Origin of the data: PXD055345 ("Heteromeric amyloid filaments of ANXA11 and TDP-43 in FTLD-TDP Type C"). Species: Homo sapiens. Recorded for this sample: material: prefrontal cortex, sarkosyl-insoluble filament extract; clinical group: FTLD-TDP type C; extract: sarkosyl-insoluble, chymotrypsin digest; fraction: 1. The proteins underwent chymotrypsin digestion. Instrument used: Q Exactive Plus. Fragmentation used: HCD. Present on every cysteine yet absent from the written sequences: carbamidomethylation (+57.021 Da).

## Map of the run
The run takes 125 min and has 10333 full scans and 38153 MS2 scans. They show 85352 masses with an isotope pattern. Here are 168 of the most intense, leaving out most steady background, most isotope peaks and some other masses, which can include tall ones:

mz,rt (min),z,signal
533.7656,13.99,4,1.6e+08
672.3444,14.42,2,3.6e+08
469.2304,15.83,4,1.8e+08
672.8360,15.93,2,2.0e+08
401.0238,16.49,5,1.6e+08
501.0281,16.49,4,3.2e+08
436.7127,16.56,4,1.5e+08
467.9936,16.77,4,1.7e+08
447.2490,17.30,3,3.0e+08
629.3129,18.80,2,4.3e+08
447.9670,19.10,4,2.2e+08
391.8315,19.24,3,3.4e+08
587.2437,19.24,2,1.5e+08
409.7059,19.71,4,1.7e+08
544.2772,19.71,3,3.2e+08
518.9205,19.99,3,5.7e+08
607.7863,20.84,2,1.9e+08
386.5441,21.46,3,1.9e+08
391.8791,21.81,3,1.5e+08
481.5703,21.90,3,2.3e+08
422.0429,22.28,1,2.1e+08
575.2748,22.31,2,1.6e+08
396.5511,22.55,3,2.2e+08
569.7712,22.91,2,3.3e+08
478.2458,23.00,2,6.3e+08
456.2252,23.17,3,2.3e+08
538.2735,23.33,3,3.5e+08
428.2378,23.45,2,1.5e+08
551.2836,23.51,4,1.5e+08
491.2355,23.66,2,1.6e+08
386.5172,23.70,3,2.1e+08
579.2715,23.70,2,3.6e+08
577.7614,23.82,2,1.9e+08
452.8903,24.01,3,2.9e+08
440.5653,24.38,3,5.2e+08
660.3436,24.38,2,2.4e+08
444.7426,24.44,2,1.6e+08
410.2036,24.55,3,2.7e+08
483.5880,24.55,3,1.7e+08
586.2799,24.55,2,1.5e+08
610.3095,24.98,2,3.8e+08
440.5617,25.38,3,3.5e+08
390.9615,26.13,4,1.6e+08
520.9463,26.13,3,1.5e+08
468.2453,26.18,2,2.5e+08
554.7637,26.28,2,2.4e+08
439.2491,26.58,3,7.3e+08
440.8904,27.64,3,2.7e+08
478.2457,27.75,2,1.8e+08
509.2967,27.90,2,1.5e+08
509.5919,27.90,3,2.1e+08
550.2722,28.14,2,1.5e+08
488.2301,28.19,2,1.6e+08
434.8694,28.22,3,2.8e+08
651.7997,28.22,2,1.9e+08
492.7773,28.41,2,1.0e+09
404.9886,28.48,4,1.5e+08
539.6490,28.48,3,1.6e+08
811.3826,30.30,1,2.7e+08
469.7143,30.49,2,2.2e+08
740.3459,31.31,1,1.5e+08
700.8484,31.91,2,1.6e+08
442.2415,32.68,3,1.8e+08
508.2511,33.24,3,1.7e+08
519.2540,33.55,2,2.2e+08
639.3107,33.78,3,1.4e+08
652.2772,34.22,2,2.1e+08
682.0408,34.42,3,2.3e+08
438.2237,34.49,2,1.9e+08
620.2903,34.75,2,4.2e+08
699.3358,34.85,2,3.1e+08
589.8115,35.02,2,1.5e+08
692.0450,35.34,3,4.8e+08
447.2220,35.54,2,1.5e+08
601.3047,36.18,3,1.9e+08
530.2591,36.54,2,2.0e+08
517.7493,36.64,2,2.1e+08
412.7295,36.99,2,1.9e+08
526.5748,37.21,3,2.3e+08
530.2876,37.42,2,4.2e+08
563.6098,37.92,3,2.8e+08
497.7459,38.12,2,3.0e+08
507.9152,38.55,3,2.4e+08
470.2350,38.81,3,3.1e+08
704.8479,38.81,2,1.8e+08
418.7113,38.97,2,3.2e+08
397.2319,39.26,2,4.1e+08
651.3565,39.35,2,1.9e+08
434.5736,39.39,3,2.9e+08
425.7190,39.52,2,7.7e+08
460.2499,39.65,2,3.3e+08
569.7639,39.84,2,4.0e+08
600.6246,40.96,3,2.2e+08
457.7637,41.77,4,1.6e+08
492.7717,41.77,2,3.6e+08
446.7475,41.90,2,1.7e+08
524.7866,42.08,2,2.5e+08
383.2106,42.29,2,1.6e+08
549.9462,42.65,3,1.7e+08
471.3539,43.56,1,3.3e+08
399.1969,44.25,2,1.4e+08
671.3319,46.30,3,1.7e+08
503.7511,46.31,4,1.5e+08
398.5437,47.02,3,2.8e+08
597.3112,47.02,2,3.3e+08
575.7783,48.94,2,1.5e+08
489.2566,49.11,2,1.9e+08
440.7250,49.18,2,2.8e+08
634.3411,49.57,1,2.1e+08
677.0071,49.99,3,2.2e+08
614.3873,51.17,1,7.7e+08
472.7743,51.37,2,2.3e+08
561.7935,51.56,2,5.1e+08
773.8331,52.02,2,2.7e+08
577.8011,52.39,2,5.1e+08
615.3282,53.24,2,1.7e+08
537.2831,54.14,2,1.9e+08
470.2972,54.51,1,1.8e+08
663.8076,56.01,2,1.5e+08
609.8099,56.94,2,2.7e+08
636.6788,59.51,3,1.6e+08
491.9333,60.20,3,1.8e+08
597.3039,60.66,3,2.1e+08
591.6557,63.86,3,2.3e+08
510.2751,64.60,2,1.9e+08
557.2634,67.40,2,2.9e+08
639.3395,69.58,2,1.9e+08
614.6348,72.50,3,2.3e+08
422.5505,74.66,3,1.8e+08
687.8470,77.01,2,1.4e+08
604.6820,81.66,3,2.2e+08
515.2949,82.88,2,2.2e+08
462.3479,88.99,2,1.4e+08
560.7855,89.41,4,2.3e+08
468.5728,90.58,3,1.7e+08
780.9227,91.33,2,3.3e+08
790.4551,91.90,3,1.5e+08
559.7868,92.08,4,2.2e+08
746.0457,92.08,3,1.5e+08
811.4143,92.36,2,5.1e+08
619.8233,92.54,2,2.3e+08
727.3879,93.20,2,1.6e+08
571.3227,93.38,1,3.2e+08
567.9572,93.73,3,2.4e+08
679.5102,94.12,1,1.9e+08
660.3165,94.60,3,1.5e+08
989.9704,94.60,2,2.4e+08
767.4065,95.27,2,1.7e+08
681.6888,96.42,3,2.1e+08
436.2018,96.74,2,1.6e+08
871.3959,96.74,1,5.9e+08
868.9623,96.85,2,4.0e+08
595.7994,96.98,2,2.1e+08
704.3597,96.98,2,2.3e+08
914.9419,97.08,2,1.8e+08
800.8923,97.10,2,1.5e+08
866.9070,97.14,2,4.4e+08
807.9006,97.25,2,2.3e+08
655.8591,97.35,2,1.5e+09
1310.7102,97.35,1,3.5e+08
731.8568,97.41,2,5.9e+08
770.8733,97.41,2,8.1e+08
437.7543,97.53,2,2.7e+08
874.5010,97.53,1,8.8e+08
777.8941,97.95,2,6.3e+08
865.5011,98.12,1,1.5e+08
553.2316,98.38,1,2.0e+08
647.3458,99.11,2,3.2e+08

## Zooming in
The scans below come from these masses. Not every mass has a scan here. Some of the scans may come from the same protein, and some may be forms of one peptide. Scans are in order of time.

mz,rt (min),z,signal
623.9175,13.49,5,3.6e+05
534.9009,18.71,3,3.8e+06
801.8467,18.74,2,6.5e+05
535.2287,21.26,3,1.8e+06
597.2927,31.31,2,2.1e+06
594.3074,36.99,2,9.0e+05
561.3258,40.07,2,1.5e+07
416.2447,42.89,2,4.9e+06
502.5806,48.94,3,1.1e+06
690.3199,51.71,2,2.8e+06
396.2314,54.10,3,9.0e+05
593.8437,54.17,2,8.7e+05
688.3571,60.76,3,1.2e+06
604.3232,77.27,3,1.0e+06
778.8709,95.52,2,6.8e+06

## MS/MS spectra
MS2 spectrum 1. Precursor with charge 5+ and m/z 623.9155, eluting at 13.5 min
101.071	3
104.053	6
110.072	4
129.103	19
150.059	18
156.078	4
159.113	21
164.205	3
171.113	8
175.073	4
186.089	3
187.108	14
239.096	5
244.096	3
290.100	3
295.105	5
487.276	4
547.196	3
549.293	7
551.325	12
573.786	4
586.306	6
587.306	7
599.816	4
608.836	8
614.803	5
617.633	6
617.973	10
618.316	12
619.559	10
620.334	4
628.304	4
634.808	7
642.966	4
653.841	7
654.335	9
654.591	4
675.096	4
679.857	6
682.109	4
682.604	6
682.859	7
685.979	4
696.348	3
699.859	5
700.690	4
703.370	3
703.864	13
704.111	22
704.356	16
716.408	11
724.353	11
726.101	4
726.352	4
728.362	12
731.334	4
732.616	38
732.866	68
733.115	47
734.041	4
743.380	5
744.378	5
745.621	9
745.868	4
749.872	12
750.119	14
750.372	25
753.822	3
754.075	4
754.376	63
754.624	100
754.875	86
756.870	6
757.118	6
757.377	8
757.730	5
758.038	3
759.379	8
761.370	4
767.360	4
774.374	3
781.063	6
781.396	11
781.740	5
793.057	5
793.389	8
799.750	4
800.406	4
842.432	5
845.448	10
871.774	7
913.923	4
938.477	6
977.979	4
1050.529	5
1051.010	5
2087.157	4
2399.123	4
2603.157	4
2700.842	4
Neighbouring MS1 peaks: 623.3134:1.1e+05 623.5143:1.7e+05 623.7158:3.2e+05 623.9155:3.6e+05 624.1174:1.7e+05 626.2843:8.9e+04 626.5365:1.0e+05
Labelled peaks: no ion series assigned
Best candidate: no confident match

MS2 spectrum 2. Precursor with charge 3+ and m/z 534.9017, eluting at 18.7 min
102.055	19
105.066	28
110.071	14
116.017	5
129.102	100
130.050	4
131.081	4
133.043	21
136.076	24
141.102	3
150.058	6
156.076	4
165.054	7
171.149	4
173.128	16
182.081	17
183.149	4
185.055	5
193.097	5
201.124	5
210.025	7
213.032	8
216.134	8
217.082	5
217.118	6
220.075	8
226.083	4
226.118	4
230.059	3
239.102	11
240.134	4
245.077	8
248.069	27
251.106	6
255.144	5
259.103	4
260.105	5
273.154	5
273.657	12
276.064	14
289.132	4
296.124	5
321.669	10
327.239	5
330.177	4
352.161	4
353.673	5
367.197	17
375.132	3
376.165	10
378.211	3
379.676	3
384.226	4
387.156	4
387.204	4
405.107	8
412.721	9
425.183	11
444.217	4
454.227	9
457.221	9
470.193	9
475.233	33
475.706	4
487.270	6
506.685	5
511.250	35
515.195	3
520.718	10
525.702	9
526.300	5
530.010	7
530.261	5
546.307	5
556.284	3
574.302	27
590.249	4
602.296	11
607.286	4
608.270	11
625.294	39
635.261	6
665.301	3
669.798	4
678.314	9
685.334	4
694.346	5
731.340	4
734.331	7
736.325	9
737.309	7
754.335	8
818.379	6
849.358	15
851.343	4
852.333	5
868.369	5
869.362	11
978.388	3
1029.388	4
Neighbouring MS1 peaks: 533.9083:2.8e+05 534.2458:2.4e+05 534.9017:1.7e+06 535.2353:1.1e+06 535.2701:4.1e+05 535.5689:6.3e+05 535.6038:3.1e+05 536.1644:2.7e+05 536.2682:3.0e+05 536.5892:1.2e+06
Labelled peaks:
* 182.081 = y1 +Y
* 239.102 = y2 +G
* 367.197 = y3 +K
* 454.227 = y4 +S
* 511.250 = y5 +G
* 625.294 = y6 +N
* 754.335 = y7 +E
* 869.362 = y8 +D
* 1029.388 = y9 +C
* 515.195 = y9^2+
* 678.314 = y12^2+ +KVV
* 248.069 = b2 +SC
* 376.165 = b3 +K
* 475.233 = b4 +V
* 574.302 = b5 +V
* 734.331 = b6 +C
* 849.358 = b7 +D
* 425.183 = b7^2+
* 607.286 = y6-18
* 608.270 = y6-17
* 736.325 = y7-18
* 737.309 = y7-17
* 852.333 = y8-17
* 506.685 = y9-17^2+
* 669.798 = y12-17^2+
* 230.059 = b2-18
* 457.221 = b4-18
* 220.075 = a2
* 546.307 = a5
* 216.134 = int SK
* 217.082 = int DE-28
* 245.077 = int DE
* 255.144 = int GSK-18
* 259.103 = int NGS
* 260.105 = int VC
* 273.154 = int GSK
* 276.064 = int CD
* 289.132 = int CK
* 327.239 = int KVV
* 330.177 = int GSKG
* 375.132 = int VCD
* 405.107 = int CDE
* 487.270 = int CKVV
* 102.055 = E immonium
* 133.043 = C(cam) immonium
* 136.076 = Y immonium
Best candidate: SCKVVCDENGSKGY
Match probability: 99%
Protein: Polyadenylate-binding protein 1 (PABPC1, P11940) (or a close relative)

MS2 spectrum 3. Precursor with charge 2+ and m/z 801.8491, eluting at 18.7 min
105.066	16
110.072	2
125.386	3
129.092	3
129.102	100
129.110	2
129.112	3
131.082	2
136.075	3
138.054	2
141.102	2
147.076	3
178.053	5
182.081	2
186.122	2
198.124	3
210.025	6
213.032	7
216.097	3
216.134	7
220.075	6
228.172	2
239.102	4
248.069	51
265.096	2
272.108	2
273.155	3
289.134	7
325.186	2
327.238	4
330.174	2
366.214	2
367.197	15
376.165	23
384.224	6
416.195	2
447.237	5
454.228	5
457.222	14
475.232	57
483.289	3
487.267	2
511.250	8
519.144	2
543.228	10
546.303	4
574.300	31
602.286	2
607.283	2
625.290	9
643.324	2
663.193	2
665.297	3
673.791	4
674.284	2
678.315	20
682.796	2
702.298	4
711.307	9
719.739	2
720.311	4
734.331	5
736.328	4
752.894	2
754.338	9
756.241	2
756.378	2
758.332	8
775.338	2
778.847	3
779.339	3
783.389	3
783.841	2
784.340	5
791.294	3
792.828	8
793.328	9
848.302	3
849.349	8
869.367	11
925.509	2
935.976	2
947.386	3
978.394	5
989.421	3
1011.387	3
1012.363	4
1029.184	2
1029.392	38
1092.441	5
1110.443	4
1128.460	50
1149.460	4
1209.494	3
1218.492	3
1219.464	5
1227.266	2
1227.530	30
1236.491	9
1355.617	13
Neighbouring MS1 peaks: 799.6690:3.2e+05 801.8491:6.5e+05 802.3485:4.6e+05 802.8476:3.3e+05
The same neutral mass as scan 2, in a different charge state and at about the same time. Shared peaks include scan 2's y3, y4, y5, y6, y7, y8, y9 and y12^2+.
Labelled peaks:
* 182.081 = y1 +Y
* 239.102 = y2 +G
* 367.197 = y3 +K
* 454.228 = y4 +S
* 511.250 = y5 +G
* 625.290 = y6 +N
* 754.338 = y7 +E
* 869.367 = y8 +D
* 1029.392 = y9 +C
* 1128.460 = y10 +V
* 1227.530 = y11 +V
* 1355.617 = y12 +K
* 678.315 = y12^2+
* 758.332 = y13^2+ +C
* 248.069 = b2 +SC
* 376.165 = b3 +K
* 475.232 = b4 +V
* 574.300 = b5 +V
* 734.331 = b6 +C
* 849.349 = b7 +D
* 978.394 = b8 +E
* 1092.441 = b9 +N
* 1149.460 = b10 +G
* 1236.491 = b11 +S
* 682.796 = b12^2+ +K
* 711.307 = b13^2+ +G
* 607.283 = y6-18
* 736.328 = y7-18
* 1011.387 = y9-18
* 1012.363 = y9-17
* 1110.443 = y10-18
* 457.222 = b4-18
* 1218.492 = b11-18
* 1219.464 = b11-17
* 673.791 = b12-18^2+
* 674.284 = b12-17^2+
* 702.298 = b13-18^2+
* 220.075 = a2
* 447.237 = a4
* 546.303 = a5
* 793.328 = precursor-17^2+
* 186.122 = int KG
* 198.124 = int SK-18
* 216.134 = int SK
* 228.172 = int KV
* 273.155 = int GSK
* 289.134 = int CK
* 327.238 = int KVV
* 330.174 = int GSKG
* 487.267 = int CKVV
* 136.075 = Y immonium
Best candidate: SCKVVCDENGSKGY
Match probability: 99%
Protein: Polyadenylate-binding protein 1 (PABPC1, P11940) (or a close relative)

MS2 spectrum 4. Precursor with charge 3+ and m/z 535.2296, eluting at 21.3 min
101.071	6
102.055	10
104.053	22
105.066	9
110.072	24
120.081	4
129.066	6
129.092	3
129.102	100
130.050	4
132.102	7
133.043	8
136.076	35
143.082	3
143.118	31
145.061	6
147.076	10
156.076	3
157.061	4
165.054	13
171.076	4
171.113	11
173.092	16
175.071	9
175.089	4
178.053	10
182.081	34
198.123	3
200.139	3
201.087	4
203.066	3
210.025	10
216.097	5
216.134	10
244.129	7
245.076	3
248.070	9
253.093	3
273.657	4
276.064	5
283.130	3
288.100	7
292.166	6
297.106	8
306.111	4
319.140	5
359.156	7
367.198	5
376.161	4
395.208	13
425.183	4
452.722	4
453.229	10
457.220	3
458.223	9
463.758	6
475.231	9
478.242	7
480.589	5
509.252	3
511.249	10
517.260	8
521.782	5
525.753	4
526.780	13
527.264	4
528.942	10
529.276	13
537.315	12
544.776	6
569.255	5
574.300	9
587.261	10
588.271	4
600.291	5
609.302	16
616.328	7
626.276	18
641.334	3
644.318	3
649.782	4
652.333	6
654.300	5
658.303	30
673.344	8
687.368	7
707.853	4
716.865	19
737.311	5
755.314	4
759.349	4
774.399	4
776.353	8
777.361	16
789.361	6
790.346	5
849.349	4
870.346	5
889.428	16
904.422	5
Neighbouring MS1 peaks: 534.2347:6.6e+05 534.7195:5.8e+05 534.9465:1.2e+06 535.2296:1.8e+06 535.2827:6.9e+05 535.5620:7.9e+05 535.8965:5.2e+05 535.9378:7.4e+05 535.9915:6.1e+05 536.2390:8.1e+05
Relative to scan 3, this peptide measures about 0.98 Da heavier. Recurring here: that scan's b2, b3, b4, b5, b7, y1, y3 and y5. Shifted by that mass: scan 3's y6 to 626.276, y7 to 755.314, y8 to 870.346.
Labelled peaks:
* 182.081 = y1 +Y
* 367.198 = y3 +KG
* 511.249 = y5 +GS
* 626.276 = y6 +N[+0.9840]
* 755.314 = y7 +E
* 870.346 = y8 +D
* 248.070 = b2 +SC
* 376.161 = b3 +K
* 475.231 = b4 +V
* 574.300 = b5 +V
* 849.349 = b7 +CD
* 425.183 = b7^2+
* 737.311 = y7-18
* 457.220 = b4-18
* 359.156 = b6-17^2+
* 102.055 = E immonium
* 133.043 = C(cam) immonium
* 136.076 = Y immonium
Best candidate: SCKVVCDEN[+0.9840]GSKGY
Match probability: 99%
Protein: Polyadenylate-binding protein 1 (PABPC1, P11940) (or a close relative)

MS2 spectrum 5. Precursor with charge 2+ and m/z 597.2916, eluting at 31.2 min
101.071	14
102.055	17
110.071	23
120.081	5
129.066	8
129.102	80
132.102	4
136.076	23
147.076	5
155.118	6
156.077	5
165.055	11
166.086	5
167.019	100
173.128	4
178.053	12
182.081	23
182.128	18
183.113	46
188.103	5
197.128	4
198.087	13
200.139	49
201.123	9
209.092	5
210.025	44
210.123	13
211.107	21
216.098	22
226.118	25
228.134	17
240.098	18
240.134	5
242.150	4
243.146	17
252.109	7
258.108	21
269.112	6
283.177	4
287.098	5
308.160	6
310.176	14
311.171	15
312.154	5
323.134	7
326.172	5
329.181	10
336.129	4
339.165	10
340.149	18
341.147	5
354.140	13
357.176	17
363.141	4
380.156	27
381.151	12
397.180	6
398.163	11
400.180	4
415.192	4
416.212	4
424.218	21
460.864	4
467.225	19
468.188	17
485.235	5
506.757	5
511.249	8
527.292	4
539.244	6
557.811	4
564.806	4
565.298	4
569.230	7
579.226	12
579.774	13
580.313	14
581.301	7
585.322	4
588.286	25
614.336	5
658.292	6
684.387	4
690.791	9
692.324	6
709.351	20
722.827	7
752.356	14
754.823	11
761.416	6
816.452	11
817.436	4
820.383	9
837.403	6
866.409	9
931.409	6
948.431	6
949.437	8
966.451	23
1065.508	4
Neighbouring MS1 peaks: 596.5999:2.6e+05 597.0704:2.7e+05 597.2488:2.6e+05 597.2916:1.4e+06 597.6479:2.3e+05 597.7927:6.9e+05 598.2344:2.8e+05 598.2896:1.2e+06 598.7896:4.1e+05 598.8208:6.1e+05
Labelled peaks:
* 182.081 = y1 +Y
* 310.176 = y2 +K
* 424.218 = y3 +N
* 539.244 = y4 +D
* 709.351 = y6 +IG
* 837.403 = y7 +Q
* 966.451 = y8 +E
* 228.134 = b2 +QV
* 357.176 = b3 +E
* 485.235 = b4 +Q
* 506.757 = b9^2+
* 692.324 = y6-17
* 820.383 = y7-17
* 210.123 = b2-18
* 211.107 = b2-17
* 339.165 = b3-18
* 340.149 = b3-17
* 467.225 = b4-18
* 580.313 = b5-18
* 752.356 = b7-18
* 101.071 = a1
* 200.139 = a2
* 329.181 = a3
* 588.286 = precursor-18^2+
* 287.098 = int GDN
* 400.180 = int IGDN
* 415.192 = int GDNK
* 102.055 = E immonium
* 136.076 = Y immonium
Best candidate: QVEQIGDNKY
Match probability: 99%
Protein: Dystonin (DST, Q03001)

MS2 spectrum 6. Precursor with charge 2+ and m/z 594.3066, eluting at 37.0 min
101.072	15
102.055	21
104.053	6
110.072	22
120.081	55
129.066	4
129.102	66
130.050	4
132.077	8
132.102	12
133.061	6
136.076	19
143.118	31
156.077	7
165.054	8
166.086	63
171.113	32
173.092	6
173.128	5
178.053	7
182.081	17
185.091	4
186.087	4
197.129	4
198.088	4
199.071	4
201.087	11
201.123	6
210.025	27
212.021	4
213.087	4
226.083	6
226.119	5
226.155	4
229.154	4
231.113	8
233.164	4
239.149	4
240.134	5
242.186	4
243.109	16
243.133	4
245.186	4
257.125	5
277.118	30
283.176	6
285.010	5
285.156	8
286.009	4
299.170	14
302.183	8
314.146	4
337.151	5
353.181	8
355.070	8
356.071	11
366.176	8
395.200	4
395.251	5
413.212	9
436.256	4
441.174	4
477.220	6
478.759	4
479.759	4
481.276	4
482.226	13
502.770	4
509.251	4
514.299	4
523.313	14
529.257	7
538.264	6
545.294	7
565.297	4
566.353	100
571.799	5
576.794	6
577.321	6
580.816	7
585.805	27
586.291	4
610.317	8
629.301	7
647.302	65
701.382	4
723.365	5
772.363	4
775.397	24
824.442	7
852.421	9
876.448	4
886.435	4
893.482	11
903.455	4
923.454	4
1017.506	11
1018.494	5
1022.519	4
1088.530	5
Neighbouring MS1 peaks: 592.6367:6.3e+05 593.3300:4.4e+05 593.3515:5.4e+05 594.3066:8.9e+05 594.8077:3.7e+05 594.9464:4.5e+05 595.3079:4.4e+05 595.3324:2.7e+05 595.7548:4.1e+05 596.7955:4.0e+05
Labelled peaks:
* 166.086 = y1 +F
* 647.302 = y6
* 775.397 = y7 +K
* 903.455 = y8 +Q
* 1017.506 = y9 +N
* 509.251 = y9^2+
* 1088.530 = y10 +A
* 171.113 = b2 +VA
* 285.156 = b3 +N
* 413.212 = b4 +Q
* 893.482 = b9
* 1022.519 = b10 +E
* 277.118 = y2-18
* 629.301 = y6-18
* 886.435 = y8-17
* 395.200 = b4-18
* 876.448 = b9-17
* 143.118 = a2
* 314.146 = int ANQ
* 353.181 = int PPSA
* 482.226 = int PPSAE
* 101.072 = Q immonium
* 102.055 = E immonium
* 120.081 = F immonium
Best candidate: VANQKPPSAEF
Match probability: 99%
Protein: Dystonin (DST, Q03001)

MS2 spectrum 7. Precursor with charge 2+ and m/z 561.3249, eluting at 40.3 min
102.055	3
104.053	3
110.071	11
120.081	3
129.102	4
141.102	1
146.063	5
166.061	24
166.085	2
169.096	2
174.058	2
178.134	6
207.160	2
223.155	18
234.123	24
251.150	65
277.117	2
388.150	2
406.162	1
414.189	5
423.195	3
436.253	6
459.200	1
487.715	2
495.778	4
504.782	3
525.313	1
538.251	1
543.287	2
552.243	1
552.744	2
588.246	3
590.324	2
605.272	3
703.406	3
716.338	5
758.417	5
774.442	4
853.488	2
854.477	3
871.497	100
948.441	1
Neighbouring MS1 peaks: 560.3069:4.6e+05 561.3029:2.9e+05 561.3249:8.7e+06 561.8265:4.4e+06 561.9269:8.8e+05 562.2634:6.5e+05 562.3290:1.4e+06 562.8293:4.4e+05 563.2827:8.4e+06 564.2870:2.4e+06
Labelled peaks: no ion series assigned
Best candidate: no confident match

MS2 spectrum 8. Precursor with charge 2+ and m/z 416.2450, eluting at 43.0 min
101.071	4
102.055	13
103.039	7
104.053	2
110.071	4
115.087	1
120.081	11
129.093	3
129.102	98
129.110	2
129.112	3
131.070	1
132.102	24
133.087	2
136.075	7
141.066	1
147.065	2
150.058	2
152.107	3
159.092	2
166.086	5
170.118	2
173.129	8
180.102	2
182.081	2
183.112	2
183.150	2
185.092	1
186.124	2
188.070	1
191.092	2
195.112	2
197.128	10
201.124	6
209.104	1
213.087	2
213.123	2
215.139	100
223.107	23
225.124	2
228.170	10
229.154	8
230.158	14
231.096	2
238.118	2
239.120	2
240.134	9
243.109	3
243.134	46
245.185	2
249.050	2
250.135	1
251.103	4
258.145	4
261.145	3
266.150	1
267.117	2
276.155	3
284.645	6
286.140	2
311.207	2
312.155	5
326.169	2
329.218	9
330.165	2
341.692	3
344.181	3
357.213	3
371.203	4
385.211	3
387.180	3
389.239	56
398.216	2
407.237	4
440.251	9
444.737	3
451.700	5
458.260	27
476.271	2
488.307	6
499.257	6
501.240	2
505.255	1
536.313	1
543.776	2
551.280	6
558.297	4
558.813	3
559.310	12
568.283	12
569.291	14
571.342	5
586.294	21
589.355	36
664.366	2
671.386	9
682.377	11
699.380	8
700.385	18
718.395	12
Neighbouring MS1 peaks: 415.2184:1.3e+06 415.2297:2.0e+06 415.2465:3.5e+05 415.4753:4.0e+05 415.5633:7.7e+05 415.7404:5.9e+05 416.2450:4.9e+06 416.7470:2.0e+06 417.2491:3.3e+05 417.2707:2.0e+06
Labelled peaks:
* 132.102 = y1 +L
* 261.145 = y2 +E
* 389.239 = y3 +K
* 488.307 = y4 +V
* 589.355 = y5 +T
* 718.395 = y6 +E
* 243.134 = b2 +LE
* 344.181 = b3 +T
* 571.342 = b5 +VK
* 700.385 = b6 +E
* 225.124 = b2-18
* 326.169 = b3-18
* 682.377 = b6-18
* 341.692 = b6-18^2+
* 215.139 = a2
* 407.237 = precursor-18^2+
* 311.207 = int TVK-18
* 312.155 = int ETV-18
* 329.218 = int TVK
* 330.165 = int ETV
* 357.213 = int VKE
* 458.260 = int ETVK
* 102.055 = E immonium
Best candidate: LETVKEL
Match probability: 65%
Not ruled out: LETVKEI, probability 30%
Protein: Dystonin (DST, Q03001) (or a close relative)

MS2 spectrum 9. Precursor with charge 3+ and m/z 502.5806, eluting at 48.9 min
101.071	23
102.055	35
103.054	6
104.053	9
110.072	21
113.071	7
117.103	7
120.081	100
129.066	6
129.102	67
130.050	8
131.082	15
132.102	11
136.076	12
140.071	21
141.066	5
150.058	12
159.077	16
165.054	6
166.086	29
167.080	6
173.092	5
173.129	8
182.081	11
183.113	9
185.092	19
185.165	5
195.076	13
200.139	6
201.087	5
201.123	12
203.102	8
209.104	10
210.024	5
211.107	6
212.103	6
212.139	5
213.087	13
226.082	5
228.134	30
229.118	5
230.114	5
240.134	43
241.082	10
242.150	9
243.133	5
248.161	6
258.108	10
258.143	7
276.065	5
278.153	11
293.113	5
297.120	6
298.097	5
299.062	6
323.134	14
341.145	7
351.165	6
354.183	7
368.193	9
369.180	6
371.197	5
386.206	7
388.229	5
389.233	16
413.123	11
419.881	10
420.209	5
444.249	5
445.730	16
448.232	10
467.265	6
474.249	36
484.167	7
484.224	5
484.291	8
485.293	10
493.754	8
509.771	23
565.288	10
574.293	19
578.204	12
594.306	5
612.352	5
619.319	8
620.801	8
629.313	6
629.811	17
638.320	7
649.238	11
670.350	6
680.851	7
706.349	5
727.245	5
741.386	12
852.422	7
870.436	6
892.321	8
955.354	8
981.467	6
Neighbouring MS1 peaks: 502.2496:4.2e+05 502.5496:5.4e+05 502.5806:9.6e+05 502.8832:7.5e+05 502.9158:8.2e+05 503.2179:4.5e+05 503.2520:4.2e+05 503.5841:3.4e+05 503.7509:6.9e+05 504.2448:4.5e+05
Labelled peaks:
* 150.058 = y1 +M
* 278.153 = y2 +K
* 474.249 = y8^2+
* 509.771 = y9^2+ +A
* 574.293 = y10^2+ +E
* 638.320 = y11^2+ +Q
* 565.288 = y10-18^2+
* 629.313 = y11-18^2+
* 629.811 = y11-17^2+
* 213.087 = b2-18
* 341.145 = b3-18
* 102.055 = a1
* 203.102 = a2
* 101.071 = Q immonium
* 104.053 = M immonium
Best candidate: ETQEAAERAIEKM
Match probability: 99%
Protein: Polyadenylate-binding protein 1 (PABPC1, P11940)

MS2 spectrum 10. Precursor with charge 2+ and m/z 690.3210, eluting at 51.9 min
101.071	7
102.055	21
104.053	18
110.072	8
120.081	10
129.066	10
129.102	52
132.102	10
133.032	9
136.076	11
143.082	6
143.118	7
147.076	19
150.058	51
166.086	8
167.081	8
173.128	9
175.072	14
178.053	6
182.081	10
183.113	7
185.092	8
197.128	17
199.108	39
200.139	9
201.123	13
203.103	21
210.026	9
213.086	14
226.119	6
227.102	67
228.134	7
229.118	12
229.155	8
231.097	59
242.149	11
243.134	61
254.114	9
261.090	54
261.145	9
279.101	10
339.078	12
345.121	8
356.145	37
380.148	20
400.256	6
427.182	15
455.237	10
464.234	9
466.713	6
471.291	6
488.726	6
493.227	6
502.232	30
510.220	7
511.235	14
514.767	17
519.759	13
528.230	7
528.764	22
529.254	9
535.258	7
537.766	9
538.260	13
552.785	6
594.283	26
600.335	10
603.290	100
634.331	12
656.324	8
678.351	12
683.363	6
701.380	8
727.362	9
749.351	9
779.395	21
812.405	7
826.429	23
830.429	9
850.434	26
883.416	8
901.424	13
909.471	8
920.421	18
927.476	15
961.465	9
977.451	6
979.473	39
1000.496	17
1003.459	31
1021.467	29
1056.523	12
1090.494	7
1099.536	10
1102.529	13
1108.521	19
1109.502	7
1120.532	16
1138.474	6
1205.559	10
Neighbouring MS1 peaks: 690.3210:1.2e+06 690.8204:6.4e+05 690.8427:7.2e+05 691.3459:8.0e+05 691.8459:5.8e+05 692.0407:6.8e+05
Labelled peaks:
* 150.058 = y1 +M
* 279.101 = y2 +E
* 380.148 = y3 +T
* 678.351 = y6 +KAV
* 779.395 = y7 +T
* 850.434 = y8 +A
* 979.473 = y9 +E
* 1108.521 = y10 +E
* 1205.559 = y11 +P
* 603.290 = y11^2+
* 175.072 = b2 +SS
* 901.424 = b9
* 1000.496 = b10 +V
* 261.090 = y2-18
* 961.465 = y9-18
* 594.283 = y11-18^2+
* 254.114 = b3-18
* 883.416 = b9-18
* 147.076 = a2
* 356.145 = int PEE
* 400.256 = int TKAV
* 427.182 = int PEEA
* 528.230 = int PEEAT
* 656.324 = int PEEATK
* 102.055 = E immonium
* 104.053 = M immonium
Best candidate: SSPEEATKAVTEM
Match probability: 99%
Protein: Polyadenylate-binding protein 1 (PABPC1, P11940) (or a close relative)

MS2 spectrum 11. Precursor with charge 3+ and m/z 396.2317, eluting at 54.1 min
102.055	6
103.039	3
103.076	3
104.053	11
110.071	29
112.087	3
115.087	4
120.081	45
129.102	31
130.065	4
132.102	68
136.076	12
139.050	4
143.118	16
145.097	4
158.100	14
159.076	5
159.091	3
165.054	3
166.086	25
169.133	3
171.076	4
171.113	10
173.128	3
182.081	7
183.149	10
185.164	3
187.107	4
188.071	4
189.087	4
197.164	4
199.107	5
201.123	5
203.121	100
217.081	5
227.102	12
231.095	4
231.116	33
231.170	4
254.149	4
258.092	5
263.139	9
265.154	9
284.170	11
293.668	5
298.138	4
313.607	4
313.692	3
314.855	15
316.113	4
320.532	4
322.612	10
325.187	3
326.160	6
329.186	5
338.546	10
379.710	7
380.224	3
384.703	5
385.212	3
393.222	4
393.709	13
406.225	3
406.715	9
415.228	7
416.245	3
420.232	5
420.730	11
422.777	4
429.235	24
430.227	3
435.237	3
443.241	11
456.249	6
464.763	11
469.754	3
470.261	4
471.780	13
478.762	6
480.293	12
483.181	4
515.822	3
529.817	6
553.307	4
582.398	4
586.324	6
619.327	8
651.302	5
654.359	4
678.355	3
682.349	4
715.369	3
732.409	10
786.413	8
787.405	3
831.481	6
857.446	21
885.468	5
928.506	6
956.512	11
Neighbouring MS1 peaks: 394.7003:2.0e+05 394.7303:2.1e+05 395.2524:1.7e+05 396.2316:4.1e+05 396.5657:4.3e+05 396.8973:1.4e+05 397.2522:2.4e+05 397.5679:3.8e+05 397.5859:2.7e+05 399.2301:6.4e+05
Labelled peaks:
* 132.102 = y1 +L
* 231.170 = y2 +V
* 586.324 = b5
* 293.668 = b5^2+
* 715.369 = b6 +E
* 786.413 = b7 +A
* 393.709 = b7^2+
* 885.468 = b8 +V
* 443.241 = b8^2+
* 956.512 = b9 +A
* 478.762 = b9^2+
* 384.703 = b7-18^2+
* 469.754 = b9-18^2+
* 102.055 = E immonium
* 112.087 = R-17 immonium
Best candidate: RSKVDEAVAVL
Match probability: 99%
Protein: Polyadenylate-binding protein 1 (PABPC1, P11940) (or a close relative)

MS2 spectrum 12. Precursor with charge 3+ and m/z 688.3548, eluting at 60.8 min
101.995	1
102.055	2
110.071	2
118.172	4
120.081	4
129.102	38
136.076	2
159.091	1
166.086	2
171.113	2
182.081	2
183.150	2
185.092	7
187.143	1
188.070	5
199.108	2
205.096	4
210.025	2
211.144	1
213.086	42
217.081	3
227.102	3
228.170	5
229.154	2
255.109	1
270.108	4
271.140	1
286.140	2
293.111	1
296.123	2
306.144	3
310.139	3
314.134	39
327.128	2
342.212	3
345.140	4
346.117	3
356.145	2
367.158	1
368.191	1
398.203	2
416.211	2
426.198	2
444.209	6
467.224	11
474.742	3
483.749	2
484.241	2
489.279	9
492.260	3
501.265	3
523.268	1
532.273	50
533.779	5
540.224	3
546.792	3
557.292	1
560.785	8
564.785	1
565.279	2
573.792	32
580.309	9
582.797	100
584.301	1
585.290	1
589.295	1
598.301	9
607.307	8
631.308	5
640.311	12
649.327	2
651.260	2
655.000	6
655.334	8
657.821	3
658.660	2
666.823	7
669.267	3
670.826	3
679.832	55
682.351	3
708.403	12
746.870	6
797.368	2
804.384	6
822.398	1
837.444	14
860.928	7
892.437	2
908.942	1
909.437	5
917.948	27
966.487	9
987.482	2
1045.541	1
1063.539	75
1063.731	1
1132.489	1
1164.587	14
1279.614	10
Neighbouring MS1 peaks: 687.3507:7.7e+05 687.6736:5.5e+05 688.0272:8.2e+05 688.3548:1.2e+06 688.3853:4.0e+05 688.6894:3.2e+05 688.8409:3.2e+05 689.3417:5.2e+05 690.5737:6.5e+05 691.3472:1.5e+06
Labelled peaks:
* 166.086 = y1 +F
* 489.279 = y7^2+
* 546.792 = y8^2+ +D
* 746.870 = y12^2+
* 804.384 = y13^2+ +D
* 860.928 = y14^2+ +L
* 917.948 = y15^2+ +N
* 655.000 = y16^3+ +K
* 228.170 = b2 +VK
* 342.212 = b3 +N
* 908.942 = y15-18^2+
* 909.437 = y15-17^2+
* 211.144 = b2-17
* 837.444 = b8-18
* 682.351 = precursor-17^3+
* 102.055 = E immonium
* 120.081 = F immonium
* 655.334 = y16^3+ isotope
Best candidate: VKNLDDGIDDERLRKEF selected as M+1
Match probability: 90%
Protein: Polyadenylate-binding protein 1 (PABPC1, P11940)

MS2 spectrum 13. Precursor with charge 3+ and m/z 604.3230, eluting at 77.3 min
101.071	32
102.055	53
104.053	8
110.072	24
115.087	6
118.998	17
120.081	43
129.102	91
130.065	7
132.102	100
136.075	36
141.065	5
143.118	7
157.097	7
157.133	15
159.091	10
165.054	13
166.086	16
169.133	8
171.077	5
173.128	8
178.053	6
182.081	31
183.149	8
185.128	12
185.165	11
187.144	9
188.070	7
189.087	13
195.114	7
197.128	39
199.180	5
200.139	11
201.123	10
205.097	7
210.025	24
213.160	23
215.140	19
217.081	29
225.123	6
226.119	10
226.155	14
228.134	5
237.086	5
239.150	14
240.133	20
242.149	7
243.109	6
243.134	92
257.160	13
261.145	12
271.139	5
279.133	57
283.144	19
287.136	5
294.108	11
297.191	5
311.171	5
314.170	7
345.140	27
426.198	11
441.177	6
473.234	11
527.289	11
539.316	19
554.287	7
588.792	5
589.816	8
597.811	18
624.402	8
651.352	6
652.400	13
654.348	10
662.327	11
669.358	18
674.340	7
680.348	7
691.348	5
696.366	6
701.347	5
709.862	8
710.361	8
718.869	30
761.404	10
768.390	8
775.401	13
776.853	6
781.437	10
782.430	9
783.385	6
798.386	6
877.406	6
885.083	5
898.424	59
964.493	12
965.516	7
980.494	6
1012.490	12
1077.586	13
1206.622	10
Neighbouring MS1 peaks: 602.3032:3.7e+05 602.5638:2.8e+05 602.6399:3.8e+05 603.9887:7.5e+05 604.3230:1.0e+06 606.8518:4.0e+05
Labelled peaks:
* 132.102 = y1 +L
* 261.145 = y2 +E
* 217.081 = b2 +SE
* 345.140 = b3 +Q
* 473.234 = b4 +K
* 669.358 = b6 +PV
* 783.385 = b8 +GG
* 898.424 = b9 +D
* 597.811 = b12^2+ +PKA
* 654.348 = b13^2+ +I
* 718.869 = b14^2+ +E
* 775.401 = b15^2+ +I
* 243.134 = y2-18
* 651.352 = b6-18
* 709.862 = b14-18^2+
* 710.361 = b14-17^2+
* 189.087 = a2
* 297.191 = int PKA
* 311.171 = int PVGG
* 314.170 = int AIE
* 426.198 = int PVGGD
* 539.316 = int PKAIE
* 652.400 = int PKAIEI
* 101.071 = Q immonium
* 102.055 = E immonium
Best candidate: SEQKPVGGDPKAIEIEL selected as M+1
Match probability: 99%
Protein: Dystonin (DST, Q03001)

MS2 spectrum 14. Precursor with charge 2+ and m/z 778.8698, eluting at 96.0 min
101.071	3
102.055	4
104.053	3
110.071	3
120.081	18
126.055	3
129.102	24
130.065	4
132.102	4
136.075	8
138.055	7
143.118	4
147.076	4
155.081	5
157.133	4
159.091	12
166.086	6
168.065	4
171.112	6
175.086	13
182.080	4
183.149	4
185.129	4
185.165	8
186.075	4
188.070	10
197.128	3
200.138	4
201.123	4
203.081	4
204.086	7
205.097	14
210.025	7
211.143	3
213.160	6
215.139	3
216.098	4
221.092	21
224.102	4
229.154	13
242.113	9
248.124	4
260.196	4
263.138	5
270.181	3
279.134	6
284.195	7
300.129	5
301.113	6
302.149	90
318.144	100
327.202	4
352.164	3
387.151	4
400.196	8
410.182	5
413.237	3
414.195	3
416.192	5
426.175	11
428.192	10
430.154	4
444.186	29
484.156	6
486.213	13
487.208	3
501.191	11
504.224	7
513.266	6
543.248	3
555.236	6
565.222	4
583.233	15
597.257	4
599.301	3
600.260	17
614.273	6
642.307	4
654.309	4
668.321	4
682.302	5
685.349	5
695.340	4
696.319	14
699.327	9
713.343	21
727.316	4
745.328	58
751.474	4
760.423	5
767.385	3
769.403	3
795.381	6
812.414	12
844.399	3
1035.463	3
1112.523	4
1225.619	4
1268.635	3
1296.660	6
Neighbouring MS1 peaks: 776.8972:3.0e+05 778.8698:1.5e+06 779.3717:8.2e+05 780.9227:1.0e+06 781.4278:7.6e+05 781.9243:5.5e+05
Labelled peaks: no ion series assigned
Best candidate: not identified

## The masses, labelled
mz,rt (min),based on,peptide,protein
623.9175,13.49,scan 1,not assigned,-
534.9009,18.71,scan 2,SCKVVCDENGSKGY,PABPC1 (or a close relative)
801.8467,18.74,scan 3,SCKVVCDENGSKGY,PABPC1 (or a close relative)
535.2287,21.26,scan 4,SCKVVCDEN[+0.9840]GSKGY,PABPC1 (or a close relative)
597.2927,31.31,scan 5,QVEQIGDNKY,DST
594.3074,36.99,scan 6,VANQKPPSAEF,DST
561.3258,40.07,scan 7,not assigned,-
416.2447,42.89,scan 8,LETVKEL (I or L uncertain),DST (or a close relative)
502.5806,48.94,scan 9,ETQEAAERAIEKM,PABPC1
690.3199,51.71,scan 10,SSPEEATKAVTEM,PABPC1 (or a close relative)
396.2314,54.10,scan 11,RSKVDEAVAVL,PABPC1 (or a close relative)
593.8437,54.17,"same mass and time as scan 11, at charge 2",RSKVDEAVAVL,PABPC1 (or a close relative)
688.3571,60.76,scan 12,VKNLDDGIDDERLRKEF selected as M+1,PABPC1
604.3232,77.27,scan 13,SEQKPVGGDPKAIEIEL selected as M+1,DST
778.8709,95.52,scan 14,not assigned,-

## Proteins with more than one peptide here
- Scans 2, 3, 4, 9, 10, 11 and 12: 5 peptides of Polyadenylate-binding protein 1 (PABPC1, P11940). These scans cover residues 127-140, 146-158, 298-314, 341-353 and 604-614 of its 636 residues. 3 of the peptides could also come from a close relative.
- Scans 5, 6, 8 and 13: 4 peptides of Dystonin (DST, Q03001). These scans cover residues 3333-3339, 5415-5425, 6401-6417 and 7296-7305 of its 7570 residues. 1 of the peptides could also come from a close relative.